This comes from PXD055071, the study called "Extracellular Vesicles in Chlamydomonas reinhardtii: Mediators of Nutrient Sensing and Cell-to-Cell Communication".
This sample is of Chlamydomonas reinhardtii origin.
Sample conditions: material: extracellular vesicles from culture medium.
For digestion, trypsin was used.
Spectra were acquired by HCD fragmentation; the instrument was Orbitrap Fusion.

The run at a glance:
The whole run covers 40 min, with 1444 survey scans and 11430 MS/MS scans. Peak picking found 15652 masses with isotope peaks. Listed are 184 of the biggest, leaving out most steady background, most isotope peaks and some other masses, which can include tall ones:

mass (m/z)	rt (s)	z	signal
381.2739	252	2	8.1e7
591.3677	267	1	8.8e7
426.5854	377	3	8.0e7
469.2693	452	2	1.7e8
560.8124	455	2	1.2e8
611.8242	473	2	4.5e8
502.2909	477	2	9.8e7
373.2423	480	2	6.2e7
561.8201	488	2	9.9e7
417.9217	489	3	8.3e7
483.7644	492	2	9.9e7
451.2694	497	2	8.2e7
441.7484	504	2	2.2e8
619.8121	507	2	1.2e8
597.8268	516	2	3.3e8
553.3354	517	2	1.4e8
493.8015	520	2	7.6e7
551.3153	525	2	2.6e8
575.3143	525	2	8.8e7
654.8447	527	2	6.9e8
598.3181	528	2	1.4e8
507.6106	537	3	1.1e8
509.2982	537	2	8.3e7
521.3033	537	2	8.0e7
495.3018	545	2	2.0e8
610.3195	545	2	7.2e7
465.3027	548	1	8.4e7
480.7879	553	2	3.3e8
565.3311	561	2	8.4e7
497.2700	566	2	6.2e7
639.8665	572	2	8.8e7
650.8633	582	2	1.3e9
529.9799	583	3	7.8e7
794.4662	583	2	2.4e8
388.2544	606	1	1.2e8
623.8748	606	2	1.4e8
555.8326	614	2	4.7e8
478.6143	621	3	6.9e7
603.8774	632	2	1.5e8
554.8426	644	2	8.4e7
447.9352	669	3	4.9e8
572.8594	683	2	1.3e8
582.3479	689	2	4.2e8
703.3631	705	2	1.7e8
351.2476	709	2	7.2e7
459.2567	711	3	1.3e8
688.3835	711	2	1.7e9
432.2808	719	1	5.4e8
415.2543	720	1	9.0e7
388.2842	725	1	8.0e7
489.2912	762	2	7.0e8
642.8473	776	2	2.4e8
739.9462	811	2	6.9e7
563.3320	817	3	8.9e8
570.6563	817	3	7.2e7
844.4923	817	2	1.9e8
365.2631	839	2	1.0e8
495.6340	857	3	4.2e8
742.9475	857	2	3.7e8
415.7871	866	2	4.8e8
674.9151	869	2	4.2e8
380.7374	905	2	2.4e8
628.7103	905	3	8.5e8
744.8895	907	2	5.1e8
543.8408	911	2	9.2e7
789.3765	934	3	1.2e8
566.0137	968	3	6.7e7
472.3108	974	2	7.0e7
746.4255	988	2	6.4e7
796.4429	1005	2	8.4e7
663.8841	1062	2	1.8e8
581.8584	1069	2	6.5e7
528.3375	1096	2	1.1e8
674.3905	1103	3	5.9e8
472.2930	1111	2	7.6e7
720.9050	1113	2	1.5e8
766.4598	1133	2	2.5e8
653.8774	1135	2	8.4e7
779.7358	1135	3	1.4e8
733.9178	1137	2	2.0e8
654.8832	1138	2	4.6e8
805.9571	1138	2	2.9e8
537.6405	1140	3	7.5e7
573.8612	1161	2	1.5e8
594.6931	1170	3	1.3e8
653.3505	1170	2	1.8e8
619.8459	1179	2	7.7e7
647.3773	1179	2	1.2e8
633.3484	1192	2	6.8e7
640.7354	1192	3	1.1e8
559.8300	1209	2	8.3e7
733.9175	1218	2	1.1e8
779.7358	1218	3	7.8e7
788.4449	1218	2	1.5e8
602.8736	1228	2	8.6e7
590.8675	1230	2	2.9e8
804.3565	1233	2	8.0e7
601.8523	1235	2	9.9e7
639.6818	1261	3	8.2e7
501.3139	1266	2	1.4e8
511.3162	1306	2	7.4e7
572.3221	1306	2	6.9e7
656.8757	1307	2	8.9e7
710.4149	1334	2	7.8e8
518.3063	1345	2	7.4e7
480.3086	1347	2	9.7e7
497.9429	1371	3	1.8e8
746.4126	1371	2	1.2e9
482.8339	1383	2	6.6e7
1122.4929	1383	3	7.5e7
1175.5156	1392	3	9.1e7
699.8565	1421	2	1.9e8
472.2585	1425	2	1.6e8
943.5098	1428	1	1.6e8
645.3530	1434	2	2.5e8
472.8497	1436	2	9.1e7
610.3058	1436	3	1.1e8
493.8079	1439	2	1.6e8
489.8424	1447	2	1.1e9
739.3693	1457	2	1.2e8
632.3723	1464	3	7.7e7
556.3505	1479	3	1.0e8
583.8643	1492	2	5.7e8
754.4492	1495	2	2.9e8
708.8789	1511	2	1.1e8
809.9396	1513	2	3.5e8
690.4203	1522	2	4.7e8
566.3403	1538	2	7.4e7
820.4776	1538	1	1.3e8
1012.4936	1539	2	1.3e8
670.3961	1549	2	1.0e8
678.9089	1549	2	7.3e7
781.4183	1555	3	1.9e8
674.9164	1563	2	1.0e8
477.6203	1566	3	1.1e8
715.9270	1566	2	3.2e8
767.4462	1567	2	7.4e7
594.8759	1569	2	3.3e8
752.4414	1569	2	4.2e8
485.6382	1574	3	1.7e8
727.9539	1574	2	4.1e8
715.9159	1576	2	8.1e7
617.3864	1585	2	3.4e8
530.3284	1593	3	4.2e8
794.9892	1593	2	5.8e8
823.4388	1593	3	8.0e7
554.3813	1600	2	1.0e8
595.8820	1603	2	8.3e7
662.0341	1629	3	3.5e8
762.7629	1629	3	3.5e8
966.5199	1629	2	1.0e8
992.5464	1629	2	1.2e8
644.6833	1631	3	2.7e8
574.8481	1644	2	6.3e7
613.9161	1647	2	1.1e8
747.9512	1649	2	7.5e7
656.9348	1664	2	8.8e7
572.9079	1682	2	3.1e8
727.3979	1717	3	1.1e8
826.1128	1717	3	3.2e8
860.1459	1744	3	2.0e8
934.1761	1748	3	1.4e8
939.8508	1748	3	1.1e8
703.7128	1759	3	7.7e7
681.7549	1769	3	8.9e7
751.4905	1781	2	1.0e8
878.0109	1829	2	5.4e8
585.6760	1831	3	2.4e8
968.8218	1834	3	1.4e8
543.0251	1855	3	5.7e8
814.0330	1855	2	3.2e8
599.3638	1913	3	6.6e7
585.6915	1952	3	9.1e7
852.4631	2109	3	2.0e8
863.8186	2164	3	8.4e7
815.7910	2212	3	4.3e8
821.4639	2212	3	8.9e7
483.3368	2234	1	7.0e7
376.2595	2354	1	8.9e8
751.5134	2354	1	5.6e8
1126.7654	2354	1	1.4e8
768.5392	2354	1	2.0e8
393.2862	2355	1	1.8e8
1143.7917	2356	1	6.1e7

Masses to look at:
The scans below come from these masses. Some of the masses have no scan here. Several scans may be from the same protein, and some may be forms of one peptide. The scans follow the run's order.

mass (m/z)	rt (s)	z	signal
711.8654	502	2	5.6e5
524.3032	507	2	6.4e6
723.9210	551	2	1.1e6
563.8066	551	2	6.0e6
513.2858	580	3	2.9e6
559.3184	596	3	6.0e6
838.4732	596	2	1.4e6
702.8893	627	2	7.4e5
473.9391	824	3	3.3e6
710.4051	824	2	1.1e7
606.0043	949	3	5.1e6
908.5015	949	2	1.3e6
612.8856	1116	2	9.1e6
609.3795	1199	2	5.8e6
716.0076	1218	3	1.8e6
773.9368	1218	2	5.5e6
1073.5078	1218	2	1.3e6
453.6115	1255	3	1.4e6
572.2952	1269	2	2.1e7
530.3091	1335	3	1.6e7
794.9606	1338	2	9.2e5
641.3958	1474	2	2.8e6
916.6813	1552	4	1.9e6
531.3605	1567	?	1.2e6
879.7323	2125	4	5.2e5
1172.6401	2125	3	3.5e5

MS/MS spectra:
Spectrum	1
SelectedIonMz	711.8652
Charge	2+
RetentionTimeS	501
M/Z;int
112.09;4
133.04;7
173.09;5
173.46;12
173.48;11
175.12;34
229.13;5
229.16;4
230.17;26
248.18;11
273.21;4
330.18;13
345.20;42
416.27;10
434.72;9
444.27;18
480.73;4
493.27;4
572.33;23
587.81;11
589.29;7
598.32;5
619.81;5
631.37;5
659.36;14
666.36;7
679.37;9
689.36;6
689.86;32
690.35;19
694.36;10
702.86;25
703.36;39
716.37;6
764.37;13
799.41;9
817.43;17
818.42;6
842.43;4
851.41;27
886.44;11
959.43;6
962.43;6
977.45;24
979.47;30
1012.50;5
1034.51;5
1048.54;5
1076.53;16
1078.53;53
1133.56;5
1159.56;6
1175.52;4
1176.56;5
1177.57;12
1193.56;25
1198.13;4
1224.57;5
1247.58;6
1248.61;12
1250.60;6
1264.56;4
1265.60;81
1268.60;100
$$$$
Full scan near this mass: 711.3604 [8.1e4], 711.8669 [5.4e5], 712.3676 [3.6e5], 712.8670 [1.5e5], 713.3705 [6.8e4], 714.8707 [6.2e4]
What it could be:
1. [+229.1629]-DVQSGTC[+57.0215]VTAR | secure
Source protein: proline--tRNA ligase (CHLRE_09g406200v5, A0A2K3DFA0)
Labelled peaks:
112.09  imm. R-NH3
133.04  imm. C(cam)
173.09  TA internal
175.12  y1+
229.13  y2-NH3+
230.17  whole tag
330.18  y3-NH3+
345.20  b1+
416.27  a2+
444.27  b2+
572.33  b3+
659.36  b4+
702.86  precursor-H2O++
703.36  precursor-NH3++
716.37  b5+
764.37  y7+
799.41  b6-H2O+
817.43  b6+
851.41  y8+
962.43  y9-NH3+
977.45  b7+
979.47  y9+
1048.54  a8+
1076.53  b8+
1078.53  y10+
1159.56  b9-H2O+
1177.57  b9+
1248.61  b10+

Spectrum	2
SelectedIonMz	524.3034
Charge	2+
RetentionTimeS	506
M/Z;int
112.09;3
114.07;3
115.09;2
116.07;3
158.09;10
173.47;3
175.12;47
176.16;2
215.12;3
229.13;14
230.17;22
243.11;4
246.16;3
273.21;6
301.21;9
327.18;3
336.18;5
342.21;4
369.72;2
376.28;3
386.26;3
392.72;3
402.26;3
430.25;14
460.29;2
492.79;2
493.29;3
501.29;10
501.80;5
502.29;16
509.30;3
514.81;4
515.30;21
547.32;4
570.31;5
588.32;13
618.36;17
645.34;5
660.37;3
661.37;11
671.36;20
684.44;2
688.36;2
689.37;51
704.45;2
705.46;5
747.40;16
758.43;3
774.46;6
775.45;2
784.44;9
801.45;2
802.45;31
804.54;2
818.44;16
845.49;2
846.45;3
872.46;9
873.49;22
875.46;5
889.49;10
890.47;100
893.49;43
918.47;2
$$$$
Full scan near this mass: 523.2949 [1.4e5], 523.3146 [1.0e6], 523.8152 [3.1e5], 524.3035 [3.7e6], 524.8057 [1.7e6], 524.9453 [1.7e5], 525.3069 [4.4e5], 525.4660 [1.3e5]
What it could be:
1. [+229.1629]-AEASTLAR | secure
Source protein: PTC1m (PTC1p, A8HYL9)
Labelled peaks:
112.09  imm. R-NH3
158.09  y1-NH3+
175.12  y1+
229.13  y2-NH3+
230.17  whole tag
246.16  y2+
273.21  a1+
301.21  b1+
342.21  y3-NH3+
402.26  a2+
430.25  b2+
460.29  y4+
501.29  b3+
515.30  precursor-H2O++
547.32  y5+
570.31  b4-H2O+
588.32  b4+
618.36  y6+
661.37  a5+
671.36  b5-H2O+
689.37  b5+
747.40  y7+
774.46  a6+
784.44  b6-H2O+
802.45  b6+
845.49  a7+
873.49  b7+

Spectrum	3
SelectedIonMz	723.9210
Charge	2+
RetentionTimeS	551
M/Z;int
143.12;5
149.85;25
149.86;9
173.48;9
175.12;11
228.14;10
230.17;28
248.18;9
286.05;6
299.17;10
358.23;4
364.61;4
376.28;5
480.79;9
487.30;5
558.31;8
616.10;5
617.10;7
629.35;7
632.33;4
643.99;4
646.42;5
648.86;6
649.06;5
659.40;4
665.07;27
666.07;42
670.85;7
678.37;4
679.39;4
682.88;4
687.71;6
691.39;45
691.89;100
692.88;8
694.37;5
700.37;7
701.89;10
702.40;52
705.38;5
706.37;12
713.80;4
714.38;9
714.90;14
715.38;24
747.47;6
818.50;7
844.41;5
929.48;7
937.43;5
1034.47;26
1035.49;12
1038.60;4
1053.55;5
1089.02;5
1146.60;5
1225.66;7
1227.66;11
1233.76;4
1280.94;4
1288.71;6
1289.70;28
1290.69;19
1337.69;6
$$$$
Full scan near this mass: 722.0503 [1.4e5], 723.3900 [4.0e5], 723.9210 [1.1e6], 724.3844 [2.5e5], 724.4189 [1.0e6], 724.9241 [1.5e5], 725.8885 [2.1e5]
What it could be:
1. [+229.1629]-AQEAATGAAAK[+229.1629] | favoured
Source protein: ADP-ribosylglycohydrolase (CHLRE_11g477950v5, A0A2K3D8I0), if the peptide is right
Labelled peaks:
230.17  whole tag
376.28  y1+
558.31  b3+
629.35  b4+
646.42  y5+
700.37  b5+
747.47  y6+
818.50  y7+
929.48  b8+
1053.55  b10-H2O+

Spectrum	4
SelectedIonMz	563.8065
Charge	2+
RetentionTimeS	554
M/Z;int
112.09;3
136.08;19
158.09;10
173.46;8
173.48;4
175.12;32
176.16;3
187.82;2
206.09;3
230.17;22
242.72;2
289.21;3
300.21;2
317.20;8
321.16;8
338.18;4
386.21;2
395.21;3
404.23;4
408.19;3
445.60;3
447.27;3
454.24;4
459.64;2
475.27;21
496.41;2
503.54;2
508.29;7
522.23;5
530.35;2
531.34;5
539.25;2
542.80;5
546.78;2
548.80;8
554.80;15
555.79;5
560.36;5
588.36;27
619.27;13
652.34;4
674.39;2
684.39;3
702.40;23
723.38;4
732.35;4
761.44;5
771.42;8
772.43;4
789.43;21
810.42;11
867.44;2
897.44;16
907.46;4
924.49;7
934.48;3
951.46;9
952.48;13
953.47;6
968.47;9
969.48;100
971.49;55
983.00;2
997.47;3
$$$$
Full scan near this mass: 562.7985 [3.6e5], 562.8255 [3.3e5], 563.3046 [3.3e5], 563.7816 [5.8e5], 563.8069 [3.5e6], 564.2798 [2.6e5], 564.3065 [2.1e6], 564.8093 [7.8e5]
What it could be:
1. [+229.1629]-SSAINSYR | secure
Source protein: Fibrocystin-L (CHLRE_07g340450v5, A0A2K3DKH4)
Labelled peaks:
112.09  imm. R-NH3
136.08  imm. Y
158.09  y1-NH3+
175.12  y1+
230.17  whole tag
289.21  a1+
317.20  b1+
321.16  y2-NH3+
338.18  y2+
404.23  b2+
408.19  y3-NH3+
447.27  a3+
475.27  b3+
522.23  y4-NH3+
554.80  precursor-H2O++
560.36  a4+
588.36  b4+
652.34  y5+
684.39  b5-H2O+
702.40  b5+
723.38  y6+
761.44  a6+
771.42  b6-H2O+
789.43  b6+
934.48  b7-H2O+

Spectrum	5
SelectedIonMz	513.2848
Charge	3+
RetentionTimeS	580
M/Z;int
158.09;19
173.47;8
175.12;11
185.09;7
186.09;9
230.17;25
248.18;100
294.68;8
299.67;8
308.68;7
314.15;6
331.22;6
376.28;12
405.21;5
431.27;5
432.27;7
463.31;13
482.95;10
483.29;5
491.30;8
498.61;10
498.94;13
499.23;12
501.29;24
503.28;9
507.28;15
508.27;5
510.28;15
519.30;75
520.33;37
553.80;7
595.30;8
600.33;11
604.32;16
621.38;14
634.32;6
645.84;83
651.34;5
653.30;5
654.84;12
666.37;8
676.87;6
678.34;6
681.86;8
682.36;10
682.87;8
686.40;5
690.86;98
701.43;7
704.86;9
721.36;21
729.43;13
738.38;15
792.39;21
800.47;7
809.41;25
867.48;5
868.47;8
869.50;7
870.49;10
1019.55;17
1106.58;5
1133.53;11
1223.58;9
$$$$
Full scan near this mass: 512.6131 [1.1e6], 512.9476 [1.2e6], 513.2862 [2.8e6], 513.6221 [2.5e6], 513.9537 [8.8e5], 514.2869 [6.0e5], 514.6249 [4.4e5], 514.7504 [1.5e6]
What it could be: not identified

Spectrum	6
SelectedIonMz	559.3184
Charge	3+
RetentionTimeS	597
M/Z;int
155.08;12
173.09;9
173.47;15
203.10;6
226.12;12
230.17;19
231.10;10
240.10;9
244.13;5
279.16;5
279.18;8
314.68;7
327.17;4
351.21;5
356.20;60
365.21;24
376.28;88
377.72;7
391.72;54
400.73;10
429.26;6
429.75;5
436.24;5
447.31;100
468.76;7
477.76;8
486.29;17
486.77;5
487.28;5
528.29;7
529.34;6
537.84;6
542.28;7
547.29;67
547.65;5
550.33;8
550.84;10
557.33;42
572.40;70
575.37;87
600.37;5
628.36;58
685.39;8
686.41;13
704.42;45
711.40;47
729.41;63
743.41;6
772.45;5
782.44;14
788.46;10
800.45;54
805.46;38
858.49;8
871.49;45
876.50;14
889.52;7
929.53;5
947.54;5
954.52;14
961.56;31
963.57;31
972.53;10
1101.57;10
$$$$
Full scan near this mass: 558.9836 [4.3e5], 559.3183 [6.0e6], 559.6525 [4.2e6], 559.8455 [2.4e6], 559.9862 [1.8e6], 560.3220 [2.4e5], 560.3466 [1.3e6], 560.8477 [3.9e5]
What it could be:
1. [+229.1629]-AQGAATAATEQAK[+229.1629] | secure
Source protein: ADP-ribosylglycohydrolase (CHLRE_11g477950v5, A0A2K3D8I0)
Labelled peaks:
155.08  AT-H2O internal
173.09  AT internal
203.10  TE-CO internal
226.12  AAT-H2O internal
230.17  whole tag
231.10  TE internal
244.13  AAT internal
376.28  y1+
429.75  y6-H2O++
447.31  y2+
486.29  b3+
557.33  b4+
575.37  y3+
600.37  a5+
628.36  b5+
686.41  y4-H2O+
704.42  y4+
711.40  b6-H2O+
729.41  b6+
772.45  a7+
782.44  b7-H2O+
800.45  b7+
805.46  y5+
858.49  y6-H2O+
871.49  b8+
876.50  y6+
929.53  y7-H2O+
947.54  y7+
954.52  b9-H2O+
972.53  b9+
1101.57  b10+

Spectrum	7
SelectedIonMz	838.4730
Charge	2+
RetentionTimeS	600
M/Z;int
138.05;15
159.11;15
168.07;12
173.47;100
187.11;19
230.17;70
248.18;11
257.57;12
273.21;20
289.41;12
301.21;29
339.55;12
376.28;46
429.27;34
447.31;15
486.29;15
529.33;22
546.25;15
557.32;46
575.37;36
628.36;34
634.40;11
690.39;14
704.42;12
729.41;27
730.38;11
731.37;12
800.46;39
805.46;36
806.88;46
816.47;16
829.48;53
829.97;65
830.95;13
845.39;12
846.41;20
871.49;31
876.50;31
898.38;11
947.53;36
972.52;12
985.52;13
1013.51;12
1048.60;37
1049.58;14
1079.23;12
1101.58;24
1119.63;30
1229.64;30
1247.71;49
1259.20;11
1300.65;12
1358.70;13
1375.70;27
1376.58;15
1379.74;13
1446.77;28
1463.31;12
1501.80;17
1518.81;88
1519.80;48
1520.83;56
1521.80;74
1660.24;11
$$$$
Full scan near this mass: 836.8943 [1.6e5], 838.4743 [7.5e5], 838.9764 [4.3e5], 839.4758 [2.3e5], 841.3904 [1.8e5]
Same neutral mass as scan 6, at another charge and at about the same time. Recurring here: scan 6's b10+, y1+, y2+, y3+, y4+, y5+, y6+ and y7+.
What it could be:
1. [+229.1629]-AQGAATAATEQAK[+229.1629] | secure
Source protein: ADP-ribosylglycohydrolase (CHLRE_11g477950v5, A0A2K3D8I0)
Labelled peaks:
230.17  whole tag
273.21  a1+
301.21  b1+
376.28  y1+
429.27  b2+
447.31  y2+
486.29  b3+
529.33  a4+
557.32  b4+
575.37  y3+
628.36  b5+
704.42  y4+
729.41  b6+
800.46  b7+
805.46  y5+
829.48  precursor-H2O++
829.97  precursor-NH3++
871.49  b8+
876.50  y6+
947.53  y7+
972.52  b9+
1048.60  y8+
1101.58  b10+
1119.63  y9+
1229.64  b11+
1300.65  b12+
1358.70  y12-NH3+

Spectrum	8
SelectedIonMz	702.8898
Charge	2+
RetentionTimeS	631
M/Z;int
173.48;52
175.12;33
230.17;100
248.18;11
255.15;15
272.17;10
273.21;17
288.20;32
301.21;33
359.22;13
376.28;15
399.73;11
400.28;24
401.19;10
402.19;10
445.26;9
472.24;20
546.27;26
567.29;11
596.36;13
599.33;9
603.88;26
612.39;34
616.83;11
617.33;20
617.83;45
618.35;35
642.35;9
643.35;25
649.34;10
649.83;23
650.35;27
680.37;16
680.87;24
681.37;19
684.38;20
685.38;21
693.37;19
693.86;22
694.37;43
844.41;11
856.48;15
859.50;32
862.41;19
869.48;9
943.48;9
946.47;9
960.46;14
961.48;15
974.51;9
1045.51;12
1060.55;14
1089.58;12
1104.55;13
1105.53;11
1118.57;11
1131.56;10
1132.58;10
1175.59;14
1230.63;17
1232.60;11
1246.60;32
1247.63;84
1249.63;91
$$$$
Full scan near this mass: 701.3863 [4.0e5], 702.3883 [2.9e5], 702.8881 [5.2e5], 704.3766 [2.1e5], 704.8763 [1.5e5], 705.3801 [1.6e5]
What it could be:
1. [+229.1629]-GSGDNTTVVAVR | favoured
Source protein: PPM-type phosphatase domain-containing protein (CHLRE_08g358616v5, A0A2K3DGC8), if the peptide is right
Labelled peaks:
175.12  y1+
230.17  whole tag
546.27  b4+
694.37  precursor-NH3++
844.41  b7-H2O+
859.50  y8+
862.41  b7+
943.48  b8-H2O+
961.48  b8+
974.51  y9+
1060.55  b9+
1118.57  y11+
1131.56  b10+
1230.63  b11+

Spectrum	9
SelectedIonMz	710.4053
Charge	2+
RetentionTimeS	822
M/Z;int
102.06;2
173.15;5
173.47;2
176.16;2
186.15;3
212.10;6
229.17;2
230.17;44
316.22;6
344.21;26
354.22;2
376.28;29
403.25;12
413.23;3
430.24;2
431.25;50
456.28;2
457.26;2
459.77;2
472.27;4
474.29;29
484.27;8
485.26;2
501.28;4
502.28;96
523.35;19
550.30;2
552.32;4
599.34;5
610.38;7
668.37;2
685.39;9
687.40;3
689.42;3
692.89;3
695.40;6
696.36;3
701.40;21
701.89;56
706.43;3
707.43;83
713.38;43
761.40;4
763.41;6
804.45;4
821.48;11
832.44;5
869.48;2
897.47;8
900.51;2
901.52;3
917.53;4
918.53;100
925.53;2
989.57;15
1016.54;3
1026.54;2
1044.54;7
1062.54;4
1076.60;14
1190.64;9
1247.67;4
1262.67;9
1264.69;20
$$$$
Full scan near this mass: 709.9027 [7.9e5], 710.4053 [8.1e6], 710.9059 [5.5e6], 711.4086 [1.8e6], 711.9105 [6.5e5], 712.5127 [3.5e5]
What it could be:
1. [+229.1629]-NSAPNPSFK[+229.1629] | secure
Source protein: Fibrocystin-L (CHLRE_07g340450v5, A0A2K3DKH4)
Labelled peaks:
212.10  PN internal
230.17  whole tag
316.22  a1+
344.21  b1+
354.22  y4++
376.28  y1+
403.25  a2+
413.23  b2-H2O+
431.25  b2+
459.77  y6++
474.29  a3+
484.27  b3-H2O+
485.26  b3-NH3+
502.28  b3+
523.35  y2+
599.34  b4+
610.38  y3+
685.39  a5+
689.42  y4-H2O+
696.36  b5-NH3+
701.40  precursor-H2O++
701.89  precursor-NH3++
707.43  y4+
713.38  b5+
804.45  y5-NH3+
821.48  y5+
897.47  b7+
900.51  y6-H2O+
918.53  y6+
989.57  y7+
1016.54  a8+
1044.54  b8+
1076.60  y8+

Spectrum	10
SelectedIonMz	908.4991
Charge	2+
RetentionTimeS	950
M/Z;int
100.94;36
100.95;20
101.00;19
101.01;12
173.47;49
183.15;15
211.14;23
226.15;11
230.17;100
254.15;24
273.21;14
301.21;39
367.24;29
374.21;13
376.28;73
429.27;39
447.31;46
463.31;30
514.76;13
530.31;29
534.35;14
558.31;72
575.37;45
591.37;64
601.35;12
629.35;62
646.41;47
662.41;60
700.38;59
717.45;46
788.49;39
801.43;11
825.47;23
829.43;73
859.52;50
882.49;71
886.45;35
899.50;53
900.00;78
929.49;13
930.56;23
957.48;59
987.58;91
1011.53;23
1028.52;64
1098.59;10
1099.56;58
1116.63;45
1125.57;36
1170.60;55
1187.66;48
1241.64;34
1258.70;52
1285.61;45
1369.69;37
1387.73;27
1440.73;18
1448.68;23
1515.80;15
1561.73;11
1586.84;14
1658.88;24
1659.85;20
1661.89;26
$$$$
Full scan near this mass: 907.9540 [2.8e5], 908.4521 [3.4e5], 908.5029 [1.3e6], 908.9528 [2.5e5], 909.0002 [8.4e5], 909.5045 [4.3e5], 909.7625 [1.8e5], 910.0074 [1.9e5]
What it could be:
1. [+229.1629]-AQEAAEGAAAAAQAK[+229.1629] | secure
Source protein: ADP-ribosylglycohydrolase (CHLRE_11g477950v5, A0A2K3D8I0)
Labelled peaks:
230.17  whole tag
273.21  a1+
301.21  b1+
376.28  y1+
429.27  b2+
447.31  y2+
530.31  a3+
558.31  b3+
575.37  y3+
601.35  a4+
629.35  b4+
646.41  y4+
700.38  b5+
717.45  y5+
788.49  y6+
801.43  a6+
829.43  b6+
859.52  y7+
886.45  b7+
899.50  precursor-H2O++
900.00  precursor-NH3++
929.49  a8+
930.56  y8+
957.48  b8+
987.58  y9+
1028.52  b9+
1099.56  b10+
1116.63  y10+
1170.60  b11+
1187.66  y11+
1241.64  b12+
1258.70  y12+
1369.69  b13+
1387.73  y13+
1440.73  b14+
1515.80  y14+

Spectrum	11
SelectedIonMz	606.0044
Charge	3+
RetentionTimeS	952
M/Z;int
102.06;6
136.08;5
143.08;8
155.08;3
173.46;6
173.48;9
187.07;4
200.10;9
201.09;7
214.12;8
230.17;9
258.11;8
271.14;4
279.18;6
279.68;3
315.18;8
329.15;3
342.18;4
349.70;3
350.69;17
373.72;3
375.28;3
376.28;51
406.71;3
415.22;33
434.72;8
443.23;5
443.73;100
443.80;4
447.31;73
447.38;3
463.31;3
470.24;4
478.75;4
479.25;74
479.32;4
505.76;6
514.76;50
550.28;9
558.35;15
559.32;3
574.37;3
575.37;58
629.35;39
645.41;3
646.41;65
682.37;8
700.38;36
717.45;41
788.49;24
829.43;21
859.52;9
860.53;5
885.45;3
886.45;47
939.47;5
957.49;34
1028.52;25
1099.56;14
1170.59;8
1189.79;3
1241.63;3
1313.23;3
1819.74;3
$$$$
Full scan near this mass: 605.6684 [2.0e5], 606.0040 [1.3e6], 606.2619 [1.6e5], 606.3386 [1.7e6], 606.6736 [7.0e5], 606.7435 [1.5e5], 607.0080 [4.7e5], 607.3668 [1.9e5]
Same neutral mass as scan 10, in a different charge state and at about the same time. Shared peaks include that scan's b12+, y1+, y2+, y3+, y4+, y5+, y6+ and y7+.
What it could be:
1. [+229.1629]-AQEAAEGAAAAAQAK[+229.1629] | secure
Source protein: ADP-ribosylglycohydrolase (CHLRE_11g477950v5, A0A2K3D8I0)
Labelled peaks:
102.06  imm. E
143.08  AA internal
187.07  EG internal
200.10  AQ internal
201.09  EA internal
214.12  AAA internal
230.17  whole tag
258.11  QE internal
271.14  AAQ internal
329.15  QEA internal
342.18  AAAQ internal
376.28  y1+
447.31  y2+
558.35  y3-NH3+
575.37  y3+
629.35  b4+
646.41  y4+
682.37  b5-H2O+
700.38  b5+
717.45  y5+
788.49  y6+
829.43  b6+
859.52  y7+
886.45  b7+
939.47  b8-H2O+
957.49  b8+
1028.52  b9+
1099.56  b10+
1170.59  b11+
1241.63  b12+

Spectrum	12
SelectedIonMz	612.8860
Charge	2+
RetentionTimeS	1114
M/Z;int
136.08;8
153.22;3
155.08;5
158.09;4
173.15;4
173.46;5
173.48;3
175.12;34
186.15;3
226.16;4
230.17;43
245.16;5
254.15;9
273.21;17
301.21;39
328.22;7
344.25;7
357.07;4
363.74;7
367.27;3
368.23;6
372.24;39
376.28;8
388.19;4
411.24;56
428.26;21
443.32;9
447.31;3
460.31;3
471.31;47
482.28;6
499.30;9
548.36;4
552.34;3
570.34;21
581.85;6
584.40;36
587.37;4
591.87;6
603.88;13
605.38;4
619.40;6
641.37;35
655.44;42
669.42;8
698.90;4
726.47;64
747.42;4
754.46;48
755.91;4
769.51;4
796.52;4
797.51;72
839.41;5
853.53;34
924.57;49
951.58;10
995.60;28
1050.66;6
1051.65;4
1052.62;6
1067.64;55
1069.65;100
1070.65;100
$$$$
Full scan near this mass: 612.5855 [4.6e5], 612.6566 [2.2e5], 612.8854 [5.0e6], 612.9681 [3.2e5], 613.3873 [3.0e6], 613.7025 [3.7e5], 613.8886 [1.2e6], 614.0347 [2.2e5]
What it could be:
1. [+229.1629]-AAVLAAAPGVR | secure
Source protein: Fibrocystin-L (CHLRE_07g340450v5, A0A2K3DKH4)
Labelled peaks:
155.08  PG internal
158.09  y1-NH3+
175.12  y1+
230.17  whole tag
254.15  PGV internal
273.21  a1+
301.21  b1+
344.25  a2+
372.24  b2+
411.24  y4-NH3+
428.26  y4+
443.32  a3+
471.31  b3+
482.28  y5-NH3+
499.30  y5+
570.34  y6+
584.40  b4+
603.88  precursor-H2O++
641.37  y7+
655.44  b5+
726.47  b6+
754.46  y8+
797.51  b7+
853.53  y9+
924.57  y10+
951.58  b9+
1050.66  b10+

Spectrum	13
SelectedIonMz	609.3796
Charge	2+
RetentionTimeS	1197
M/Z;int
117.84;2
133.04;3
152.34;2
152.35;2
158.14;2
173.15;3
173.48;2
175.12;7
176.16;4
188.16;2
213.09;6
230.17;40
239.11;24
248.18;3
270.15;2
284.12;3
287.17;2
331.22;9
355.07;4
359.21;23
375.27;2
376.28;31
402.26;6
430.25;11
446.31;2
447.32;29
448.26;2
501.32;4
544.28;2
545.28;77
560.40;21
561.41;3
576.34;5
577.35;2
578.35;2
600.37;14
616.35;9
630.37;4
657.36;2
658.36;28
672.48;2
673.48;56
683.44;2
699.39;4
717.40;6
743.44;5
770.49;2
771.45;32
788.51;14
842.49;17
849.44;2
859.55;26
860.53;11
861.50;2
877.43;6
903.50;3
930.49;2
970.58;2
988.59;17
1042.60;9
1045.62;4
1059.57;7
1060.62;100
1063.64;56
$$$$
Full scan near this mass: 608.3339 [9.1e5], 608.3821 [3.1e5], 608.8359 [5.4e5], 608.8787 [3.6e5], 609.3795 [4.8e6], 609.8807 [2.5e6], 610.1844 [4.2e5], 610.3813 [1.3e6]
What it could be:
1. [+229.1629]-EADLLAK[+229.1629] | probable
Source protein: PTC1m (PTC1p, A8HYL9)
Labelled peaks:
230.17  whole tag
331.22  a1+
359.21  b1+
376.28  y1+
402.26  a2+
430.25  b2+
447.32  y2+
545.28  b3+
560.40  y3+
600.37  precursor-H2O++
658.36  b4+
673.48  y4+
771.45  b5+
788.51  y5+
842.49  b6+
859.55  y6+

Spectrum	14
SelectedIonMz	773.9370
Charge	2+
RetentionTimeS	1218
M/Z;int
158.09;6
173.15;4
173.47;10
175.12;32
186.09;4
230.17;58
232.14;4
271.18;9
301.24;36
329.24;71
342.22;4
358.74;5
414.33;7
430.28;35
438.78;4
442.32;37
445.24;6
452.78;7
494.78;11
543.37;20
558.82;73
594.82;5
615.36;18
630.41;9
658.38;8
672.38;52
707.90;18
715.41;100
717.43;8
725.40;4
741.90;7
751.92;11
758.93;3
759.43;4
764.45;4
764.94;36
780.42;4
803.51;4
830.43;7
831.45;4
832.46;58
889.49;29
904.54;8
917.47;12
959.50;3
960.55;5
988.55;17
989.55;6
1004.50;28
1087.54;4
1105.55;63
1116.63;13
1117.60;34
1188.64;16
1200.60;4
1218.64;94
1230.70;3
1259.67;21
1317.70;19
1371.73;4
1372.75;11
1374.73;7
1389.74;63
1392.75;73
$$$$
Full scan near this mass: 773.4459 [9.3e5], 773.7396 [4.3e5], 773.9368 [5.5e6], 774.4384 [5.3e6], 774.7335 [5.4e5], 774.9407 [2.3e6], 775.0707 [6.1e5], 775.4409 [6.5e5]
What it could be:
1. [+229.1629]-VITSSDGVEAAIR | secure
Source protein: ADP-ribosylglycohydrolase (CHLRE_11g477950v5, A0A2K3D8I0)
Labelled peaks:
158.09  y1-NH3+
175.12  y1+
230.17  whole tag
271.18  y2-NH3+
301.24  a1+
329.24  b1+
342.22  y3-NH3+
414.33  a2+
430.28  y4+
442.32  b2+
543.37  b3+
630.41  b4+
658.38  y6+
715.41  y7+
717.43  b5+
764.94  precursor-H2O++
832.46  b6+
889.49  b7+
917.47  y9+
988.55  b8+
1004.50  y10+
1087.54  y11-H2O+
1105.55  y11+
1117.60  b9+
1188.64  b10+
1218.64  y12+
1259.67  b11+
1372.75  b12+

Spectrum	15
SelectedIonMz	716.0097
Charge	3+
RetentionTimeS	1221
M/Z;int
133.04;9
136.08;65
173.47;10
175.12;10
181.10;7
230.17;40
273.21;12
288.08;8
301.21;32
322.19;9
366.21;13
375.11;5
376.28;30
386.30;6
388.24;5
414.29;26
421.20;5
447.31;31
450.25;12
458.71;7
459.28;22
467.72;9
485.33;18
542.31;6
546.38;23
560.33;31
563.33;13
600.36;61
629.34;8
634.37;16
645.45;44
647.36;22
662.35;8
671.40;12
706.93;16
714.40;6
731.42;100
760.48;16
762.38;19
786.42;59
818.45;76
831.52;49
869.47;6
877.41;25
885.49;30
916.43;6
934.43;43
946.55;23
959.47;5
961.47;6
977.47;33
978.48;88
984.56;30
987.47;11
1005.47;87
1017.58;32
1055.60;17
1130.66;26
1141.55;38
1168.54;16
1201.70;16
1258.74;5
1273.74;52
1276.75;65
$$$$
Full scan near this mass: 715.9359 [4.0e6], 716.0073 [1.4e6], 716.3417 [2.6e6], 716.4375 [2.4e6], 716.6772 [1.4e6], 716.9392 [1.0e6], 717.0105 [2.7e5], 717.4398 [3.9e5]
What it could be:
1. [+229.1629]-GTATSN[+0.9840]DGAYC[+57.0215]SPALQFR | secure
Source protein: Fibrocystin-L (CHLRE_07g340450v5, A0A2K3DKH4)
Labelled peaks:
133.04  imm. C(cam)
136.08  imm. Y
175.12  y1+
230.17  whole tag
288.08  N[+0.9840]DG internal
322.19  y2+
366.21  y6++
375.11  SN[+0.9840]DG internal
388.24  b2+
450.25  y3+
459.28  b3+
542.31  b4-H2O+
560.33  b4+
563.33  y4+
629.34  b5-H2O+
634.37  y5+
647.36  b5+
714.40  y6-NH3+
731.42  y6+
762.38  b6+
818.45  y7+
877.41  b7+
916.43  b8-H2O+
934.43  b8+
961.47  y8-NH3+
977.47  a9+
978.48  y8+
987.47  b9-H2O+
1005.47  b9+
1141.55  y9+
1168.54  b10+

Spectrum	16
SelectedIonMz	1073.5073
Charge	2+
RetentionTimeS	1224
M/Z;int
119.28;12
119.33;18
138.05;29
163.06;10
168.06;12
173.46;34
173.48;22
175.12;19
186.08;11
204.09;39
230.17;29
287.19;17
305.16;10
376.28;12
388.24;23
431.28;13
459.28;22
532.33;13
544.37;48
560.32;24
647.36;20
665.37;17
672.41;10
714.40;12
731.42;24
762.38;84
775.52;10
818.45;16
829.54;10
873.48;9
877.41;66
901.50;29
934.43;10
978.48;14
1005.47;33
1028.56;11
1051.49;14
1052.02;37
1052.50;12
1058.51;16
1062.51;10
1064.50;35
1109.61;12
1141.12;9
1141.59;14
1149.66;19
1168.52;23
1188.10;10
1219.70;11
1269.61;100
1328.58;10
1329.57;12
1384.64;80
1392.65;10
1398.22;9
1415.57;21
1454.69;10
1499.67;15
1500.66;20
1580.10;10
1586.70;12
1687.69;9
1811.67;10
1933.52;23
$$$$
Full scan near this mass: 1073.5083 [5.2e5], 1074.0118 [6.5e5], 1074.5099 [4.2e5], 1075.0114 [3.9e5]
The same neutral mass as scan 15, in a different charge state and at about the same time. The peaks in common include that scan's b7+, b8+, b9+, b10+, y1+, y6+, y7+ and y8+.
What it could be:
1. [+229.1629]-GTATSN[+0.9840]DGAYC[+57.0215]SPALQFR | secure
Source protein: Fibrocystin-L (CHLRE_07g340450v5, A0A2K3DKH4)
Labelled peaks:
175.12  y1+
230.17  whole tag
287.19  b1+
305.16  y2-NH3+
388.24  b2+
431.28  a3+
459.28  b3+
560.32  b4+
647.36  b5+
714.40  y6-NH3+
731.42  y6+
762.38  b6+
818.45  y7+
877.41  b7+
934.43  b8+
978.48  y8+
1005.47  b9+
1064.50  precursor-H2O++
1168.52  b10+
1269.61  y11+
1328.58  b11+
1384.64  y12+
1415.57  b12+
1499.67  y13+
1500.66  y13+ isotope
1586.70  y14+

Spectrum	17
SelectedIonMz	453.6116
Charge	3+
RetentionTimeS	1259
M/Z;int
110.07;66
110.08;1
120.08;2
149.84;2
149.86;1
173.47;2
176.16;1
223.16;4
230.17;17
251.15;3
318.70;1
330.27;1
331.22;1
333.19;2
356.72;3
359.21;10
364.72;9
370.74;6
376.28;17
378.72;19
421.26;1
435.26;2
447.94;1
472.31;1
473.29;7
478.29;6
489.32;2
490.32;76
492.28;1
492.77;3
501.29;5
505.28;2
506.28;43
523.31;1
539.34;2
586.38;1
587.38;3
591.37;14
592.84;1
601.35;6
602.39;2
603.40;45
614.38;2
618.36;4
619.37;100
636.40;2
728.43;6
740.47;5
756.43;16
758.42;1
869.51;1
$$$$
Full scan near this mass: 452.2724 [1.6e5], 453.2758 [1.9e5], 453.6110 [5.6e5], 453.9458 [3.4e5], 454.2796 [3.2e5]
What it could be:
1. [+229.1629]-EFLHINK[+229.1629] | secure
Source protein: PTC1m (PTC1p, A8HYL9)
Labelled peaks:
110.07  imm. H
120.08  imm. F
223.16  LH-CO internal
230.17  whole tag
251.15  LH internal
331.22  a1+
359.21  b1+
370.74  y4++
376.28  y1+
378.72  b4++
435.26  b5++
447.94  precursor-NH3+++
472.31  y2-H2O+
473.29  y2-NH3+
478.29  a2+
490.32  y2+
492.28  b6++
506.28  b2+
586.38  y3-NH3+
591.37  a3+
601.35  b3-H2O+
603.40  y3+
619.37  b3+
728.43  a4+
740.47  y4+
756.43  b4+
869.51  b5+

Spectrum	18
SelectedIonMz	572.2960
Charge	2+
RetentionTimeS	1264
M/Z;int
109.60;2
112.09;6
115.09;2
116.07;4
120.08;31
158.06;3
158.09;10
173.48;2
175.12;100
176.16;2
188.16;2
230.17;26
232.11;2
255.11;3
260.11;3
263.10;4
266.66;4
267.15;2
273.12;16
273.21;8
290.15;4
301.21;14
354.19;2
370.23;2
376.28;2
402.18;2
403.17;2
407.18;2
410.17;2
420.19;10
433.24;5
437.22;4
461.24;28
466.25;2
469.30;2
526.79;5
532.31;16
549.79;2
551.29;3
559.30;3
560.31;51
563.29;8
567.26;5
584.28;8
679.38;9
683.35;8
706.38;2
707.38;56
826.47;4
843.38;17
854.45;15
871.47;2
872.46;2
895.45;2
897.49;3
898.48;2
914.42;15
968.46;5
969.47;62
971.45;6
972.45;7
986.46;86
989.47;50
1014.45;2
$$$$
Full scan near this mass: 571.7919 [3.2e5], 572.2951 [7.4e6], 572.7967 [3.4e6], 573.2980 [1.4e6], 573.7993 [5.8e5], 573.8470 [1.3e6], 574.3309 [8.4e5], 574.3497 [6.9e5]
What it could be:
1. [+229.1629]-AC[+57.0215]VFFDR | secure
Source protein: Fibrocystin-L (CHLRE_07g340450v5, A0A2K3DKH4)
Labelled peaks:
112.09  imm. R-NH3
120.08  imm. F
158.09  y1-NH3+
175.12  y1+
230.17  whole tag
232.11  C[+57.0215]V-CO internal
260.11  C[+57.0215]V internal
263.10  FD internal
273.12  y2-NH3+
273.21  a1+
290.15  y2+
301.21  b1+
407.18  C[+57.0215]VF internal
410.17  FFD internal
420.19  y3-NH3+
433.24  a2+
437.22  y3+
461.24  b2+
532.31  a3+
560.31  b3+
563.29  precursor-H2O++
567.26  y4-NH3+
584.28  y4+
679.38  a4+
683.35  y5+
707.38  b4+
843.38  y6+
854.45  b5+
969.47  b6+

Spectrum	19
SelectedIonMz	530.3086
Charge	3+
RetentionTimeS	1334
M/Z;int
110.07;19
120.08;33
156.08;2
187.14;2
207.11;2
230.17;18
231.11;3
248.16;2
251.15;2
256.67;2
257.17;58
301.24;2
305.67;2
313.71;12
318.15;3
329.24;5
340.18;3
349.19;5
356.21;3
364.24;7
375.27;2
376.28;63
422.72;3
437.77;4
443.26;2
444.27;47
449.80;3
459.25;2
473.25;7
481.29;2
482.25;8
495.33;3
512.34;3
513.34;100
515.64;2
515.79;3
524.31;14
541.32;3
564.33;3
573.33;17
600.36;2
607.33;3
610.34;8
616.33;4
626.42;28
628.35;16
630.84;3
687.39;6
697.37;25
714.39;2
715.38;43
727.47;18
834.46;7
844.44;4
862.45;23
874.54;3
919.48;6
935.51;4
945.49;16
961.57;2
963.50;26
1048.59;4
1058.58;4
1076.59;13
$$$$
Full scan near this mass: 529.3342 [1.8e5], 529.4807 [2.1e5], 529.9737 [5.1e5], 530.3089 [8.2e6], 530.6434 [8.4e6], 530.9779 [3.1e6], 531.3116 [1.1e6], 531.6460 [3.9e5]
What it could be:
1. [+229.1629]-VDPSSFTLHK[+229.1629] | secure
Source protein: Fibrocystin-L (CHLRE_07g340450v5, A0A2K3DKH4)
Labelled peaks:
110.07  imm. H
120.08  imm. F
230.17  whole tag
251.15  LH internal
257.17  y2++
301.24  a1+
313.71  y3++
329.24  b1+
364.24  y4++
376.28  y1+
437.77  y5++
444.27  b2+
481.29  y6++
495.33  y2-H2O+
513.34  y2+
524.31  precursor-H2O+++
541.32  b3+
564.33  y8-H2O++
573.33  y8++
600.36  a4+
607.33  b9++
610.34  b4-H2O+
626.42  y3+
628.35  b4+
630.84  y9++
687.39  a5+
697.37  b5-H2O+
715.38  b5+
727.47  y4+
834.46  a6+
844.44  b6-H2O+
862.45  b6+
874.54  y5+
935.51  a7+
945.49  b7-H2O+
961.57  y6+
963.50  b7+
1048.59  y7+
1058.58  b8-H2O+
1076.59  b8+

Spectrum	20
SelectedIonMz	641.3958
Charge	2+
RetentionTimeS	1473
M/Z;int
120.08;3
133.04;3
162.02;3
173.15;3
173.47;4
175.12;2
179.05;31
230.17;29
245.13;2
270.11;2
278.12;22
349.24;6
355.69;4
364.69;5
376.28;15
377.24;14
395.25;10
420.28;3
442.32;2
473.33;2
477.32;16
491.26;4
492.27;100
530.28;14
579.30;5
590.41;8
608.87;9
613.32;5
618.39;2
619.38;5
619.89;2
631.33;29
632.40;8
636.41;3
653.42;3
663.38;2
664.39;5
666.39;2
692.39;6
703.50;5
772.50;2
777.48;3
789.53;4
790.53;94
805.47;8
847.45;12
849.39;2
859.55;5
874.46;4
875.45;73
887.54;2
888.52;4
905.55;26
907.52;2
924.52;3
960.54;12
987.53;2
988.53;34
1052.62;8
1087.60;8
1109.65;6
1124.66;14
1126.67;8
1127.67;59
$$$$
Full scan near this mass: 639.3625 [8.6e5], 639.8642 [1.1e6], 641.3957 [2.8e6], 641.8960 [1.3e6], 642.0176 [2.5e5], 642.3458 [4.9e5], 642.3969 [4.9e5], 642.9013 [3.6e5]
What it could be: no confident match

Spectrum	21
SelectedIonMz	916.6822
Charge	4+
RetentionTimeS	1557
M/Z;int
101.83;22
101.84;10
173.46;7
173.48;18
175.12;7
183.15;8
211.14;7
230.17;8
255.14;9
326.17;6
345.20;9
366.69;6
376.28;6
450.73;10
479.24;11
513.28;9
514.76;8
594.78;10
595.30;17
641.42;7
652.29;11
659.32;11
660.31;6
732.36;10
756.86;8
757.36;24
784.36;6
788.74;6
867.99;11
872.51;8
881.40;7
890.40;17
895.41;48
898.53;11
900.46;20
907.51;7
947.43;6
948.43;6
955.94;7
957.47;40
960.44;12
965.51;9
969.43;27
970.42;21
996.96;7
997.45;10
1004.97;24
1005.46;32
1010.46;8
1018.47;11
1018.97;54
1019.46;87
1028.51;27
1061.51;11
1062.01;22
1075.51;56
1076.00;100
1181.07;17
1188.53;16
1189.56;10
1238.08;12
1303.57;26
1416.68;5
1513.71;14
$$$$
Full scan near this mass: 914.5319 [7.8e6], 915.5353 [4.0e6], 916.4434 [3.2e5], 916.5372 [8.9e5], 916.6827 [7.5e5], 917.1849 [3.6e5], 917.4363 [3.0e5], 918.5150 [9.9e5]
What it could be:
1. [+229.1629]-NEADC[+57.0215]GEASFTRPDGTVIPLN[+0.9840]C[+57.0215]AGPAHAYWR isolated at M+1 | probable
Source protein: Fibrocystin-L (CHLRE_07g340450v5, A0A2K3DKH4)
Labelled peaks:
175.12  y1+
183.15  IP-CO internal
211.14  IP internal
230.17  whole tag
366.69  y5++
450.73  y7++
479.24  y8++
514.76  y9++
594.78  y10++
595.30  y4+
652.29  y11++
659.32  b4+
732.36  y5+
757.36  y13++
784.36  b12++
881.40  b14-H2O++
890.40  b14++
900.46  y7+
957.47  y8+
960.44  b16-H2O++
969.43  b16++
1010.46  b17-NH3++
1018.97  b17++
1019.46  b17++ isotope
1028.51  y9+
1075.51  b18++
1076.00  b18++ isotope
1188.53  y10+
1238.08  b21++
1303.57  y11+
1416.68  y12+
1513.71  y13+

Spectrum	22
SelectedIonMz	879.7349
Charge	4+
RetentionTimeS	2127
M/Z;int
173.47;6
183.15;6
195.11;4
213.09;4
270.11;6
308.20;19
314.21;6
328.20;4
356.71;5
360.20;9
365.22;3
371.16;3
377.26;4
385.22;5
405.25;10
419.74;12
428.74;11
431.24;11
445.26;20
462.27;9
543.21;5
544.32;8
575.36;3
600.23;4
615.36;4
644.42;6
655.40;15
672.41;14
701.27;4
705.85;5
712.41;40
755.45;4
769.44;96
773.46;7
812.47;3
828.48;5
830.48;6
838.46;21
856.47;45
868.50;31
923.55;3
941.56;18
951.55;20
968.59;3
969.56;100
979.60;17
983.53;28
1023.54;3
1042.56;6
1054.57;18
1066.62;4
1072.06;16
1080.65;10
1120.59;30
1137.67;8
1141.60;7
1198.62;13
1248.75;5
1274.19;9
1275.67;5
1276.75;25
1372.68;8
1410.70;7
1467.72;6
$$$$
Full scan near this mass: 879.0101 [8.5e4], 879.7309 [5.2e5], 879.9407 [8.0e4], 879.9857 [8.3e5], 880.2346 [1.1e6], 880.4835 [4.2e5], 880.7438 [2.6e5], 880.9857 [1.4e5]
What it could be:
1. [+229.1629]-SQPINSLPPLPPPLGPITGPDGSADVGPALAGGAR | secure
Source protein: Fibrocystin-L (CHLRE_07g340450v5, A0A2K3DKH4)
Labelled peaks:
195.11  PP internal
213.09  PD internal
270.11  GPD internal
308.20  LPP internal
356.71  y8++
360.20  y4+
365.22  PPLG internal
371.16  TGPD internal
385.22  y9++
405.25  PPLP internal
431.24  y5+
445.26  b2+
462.27  PPPLG internal
543.21  PDGSAD internal
544.32  y6+
575.36  PPLGPI internal
615.36  y7+
655.40  b4+
705.85  y16++
712.41  y8+
769.44  b5+
828.48  a6+
838.46  b6-H2O+
856.47  b6+
868.50  y10+
941.56  a7+
951.55  b7-H2O+
969.56  b7+
983.53  y11+
1023.54  y23++
1054.57  y12+
1066.62  b8+
1072.06  y24++
1120.59  y25++
1141.60  y13+
1198.62  y14+
1248.75  a10+
1274.19  y28++
1276.75  b10+
1410.70  y16+
1467.72  y17+

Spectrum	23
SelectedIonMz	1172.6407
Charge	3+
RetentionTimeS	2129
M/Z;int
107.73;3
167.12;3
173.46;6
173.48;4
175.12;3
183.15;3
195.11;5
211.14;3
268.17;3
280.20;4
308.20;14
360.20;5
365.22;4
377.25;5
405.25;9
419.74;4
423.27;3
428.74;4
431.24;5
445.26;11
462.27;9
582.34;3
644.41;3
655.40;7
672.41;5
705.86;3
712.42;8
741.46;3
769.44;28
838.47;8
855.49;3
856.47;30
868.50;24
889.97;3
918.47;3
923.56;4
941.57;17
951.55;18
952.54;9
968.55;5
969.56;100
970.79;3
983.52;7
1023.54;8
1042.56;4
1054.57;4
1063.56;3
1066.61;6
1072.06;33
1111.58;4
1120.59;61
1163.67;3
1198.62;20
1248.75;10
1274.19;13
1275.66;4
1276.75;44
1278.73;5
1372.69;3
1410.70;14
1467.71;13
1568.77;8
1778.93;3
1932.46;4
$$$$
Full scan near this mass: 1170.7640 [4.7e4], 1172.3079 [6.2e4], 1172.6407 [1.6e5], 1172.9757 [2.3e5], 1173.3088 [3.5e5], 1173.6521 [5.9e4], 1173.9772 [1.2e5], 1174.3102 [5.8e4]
Same neutral mass as scan 22, at another charge and at about the same time. The peaks in common include that scan's y14+, y16+, y16++, y17+, y23++, y24++, y25++ and y28++.
What it could be:
1. [+229.1629]-SQPINSLPPLPPPLGPITGPDGSADVGPALAGGAR | secure
Source protein: Fibrocystin-L (CHLRE_07g340450v5, A0A2K3DKH4)
Labelled peaks:
167.12  PP-CO internal
175.12  y1+
183.15  PI-CO internal
195.11  PP internal
211.14  PI internal
268.17  PLG internal
308.20  LPP internal
360.20  y4+
365.22  PPLG internal
405.25  PPLP internal
431.24  y5+
445.26  b2+
462.27  PPPLG internal
655.40  b4+
705.86  y16++
712.42  y8+
769.44  b5+
838.47  b6-H2O+
856.47  b6+
868.50  y10+
918.47  y21++
941.57  a7+
951.55  b7-H2O+
952.54  b7-NH3+
969.56  b7+
983.52  y11+
1023.54  y23++
1054.57  y12+
1063.56  y24-NH3++
1066.61  b8+
1072.06  y24++
1111.58  y25-H2O++
1120.59  y25++
1163.67  b9+
1198.62  y14+
1248.75  a10+
1274.19  y28++
1276.75  b10+
1410.70  y16+
1467.71  y17+
1568.77  y18+

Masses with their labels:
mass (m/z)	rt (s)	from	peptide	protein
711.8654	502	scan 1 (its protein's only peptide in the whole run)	[+229.1629]-DVQSGTC[+57.0215]VTAR	proline--tRNA ligase (A0A2K3DFA0) (rests on one peptide)
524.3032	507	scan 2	[+229.1629]-AEASTLAR	PTC1p
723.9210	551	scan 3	[+229.1629]-AQEAATGAAAK[+229.1629] (uncertain)	ADP-ribosylglycohydrolase (A0A2K3D8I0), if the peptide is right
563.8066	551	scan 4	[+229.1629]-SSAINSYR	Fibrocystin-L (A0A2K3DKH4)
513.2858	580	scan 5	unassigned	-
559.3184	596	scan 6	[+229.1629]-AQGAATAATEQAK[+229.1629]	ADP-ribosylglycohydrolase (A0A2K3D8I0)
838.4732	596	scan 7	[+229.1629]-AQGAATAATEQAK[+229.1629]	ADP-ribosylglycohydrolase (A0A2K3D8I0)
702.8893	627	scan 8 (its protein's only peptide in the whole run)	[+229.1629]-GSGDNTTVVAVR (uncertain)	PPM-type phosphatase domain-containing protein (A0A2K3DGC8), if the peptide is right (rests on one peptide)
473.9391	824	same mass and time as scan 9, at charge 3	[+229.1629]-NSAPNPSFK[+229.1629]	Fibrocystin-L (A0A2K3DKH4)
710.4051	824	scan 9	[+229.1629]-NSAPNPSFK[+229.1629]	Fibrocystin-L (A0A2K3DKH4)
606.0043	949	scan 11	[+229.1629]-AQEAAEGAAAAAQAK[+229.1629]	ADP-ribosylglycohydrolase (A0A2K3D8I0)
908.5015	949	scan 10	[+229.1629]-AQEAAEGAAAAAQAK[+229.1629]	ADP-ribosylglycohydrolase (A0A2K3D8I0)
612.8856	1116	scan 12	[+229.1629]-AAVLAAAPGVR	Fibrocystin-L (A0A2K3DKH4)
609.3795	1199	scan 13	[+229.1629]-EADLLAK[+229.1629]	PTC1p
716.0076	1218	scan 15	[+229.1629]-GTATSN[+0.9840]DGAYC[+57.0215]SPALQFR	Fibrocystin-L (A0A2K3DKH4)
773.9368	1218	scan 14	[+229.1629]-VITSSDGVEAAIR	ADP-ribosylglycohydrolase (A0A2K3D8I0)
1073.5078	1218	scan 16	[+229.1629]-GTATSN[+0.9840]DGAYC[+57.0215]SPALQFR	Fibrocystin-L (A0A2K3DKH4)
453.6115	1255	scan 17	[+229.1629]-EFLHINK[+229.1629]	PTC1p
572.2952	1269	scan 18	[+229.1629]-AC[+57.0215]VFFDR	Fibrocystin-L (A0A2K3DKH4)
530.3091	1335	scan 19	[+229.1629]-VDPSSFTLHK[+229.1629]	Fibrocystin-L (A0A2K3DKH4)
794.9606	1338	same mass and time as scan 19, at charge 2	[+229.1629]-VDPSSFTLHK[+229.1629]	Fibrocystin-L (A0A2K3DKH4)
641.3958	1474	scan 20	unassigned	-
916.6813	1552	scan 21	[+229.1629]-NEADC[+57.0215]GEASFTRPDGTVIPLN[+0.9840]C[+57.0215]AGPAHAYWR isolated at M+1	Fibrocystin-L (A0A2K3DKH4)
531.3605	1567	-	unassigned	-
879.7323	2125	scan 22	[+229.1629]-SQPINSLPPLPPPLGPITGPDGSADVGPALAGGAR	Fibrocystin-L (A0A2K3DKH4)
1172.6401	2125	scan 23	[+229.1629]-SQPINSLPPLPPPLGPITGPDGSADVGPALAGGAR	Fibrocystin-L (A0A2K3DKH4)

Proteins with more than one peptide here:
- Scans 2, 13 and 17: 3 peptides of PTC1m (PTC1p, A8HYL9). These scans cover residues 86-92, 110-117 and 210-216 of its 805 residues.
- Scans 4, 9, 12, 15, 16, 18, 19, 21, 22 and 23: 8 peptides of Fibrocystin-L (CHLRE_07g340450v5, A0A2K3DKH4). These scans cover residues 2985-3002, 3062-3071, 3453-3459, 3828-3858, 3903-3910, 4524-4534, 4595-4629 and 4645-4653 of its 4952 residues.
- Scans 6, 7, 10, 11 and 14: 3 peptides of ADP-ribosylglycohydrolase (CHLRE_11g477950v5, A0A2K3D8I0). These scans cover residues 197-209, 554-568 and 852-864 of its 1011 residues. Scan 3 may belong here too.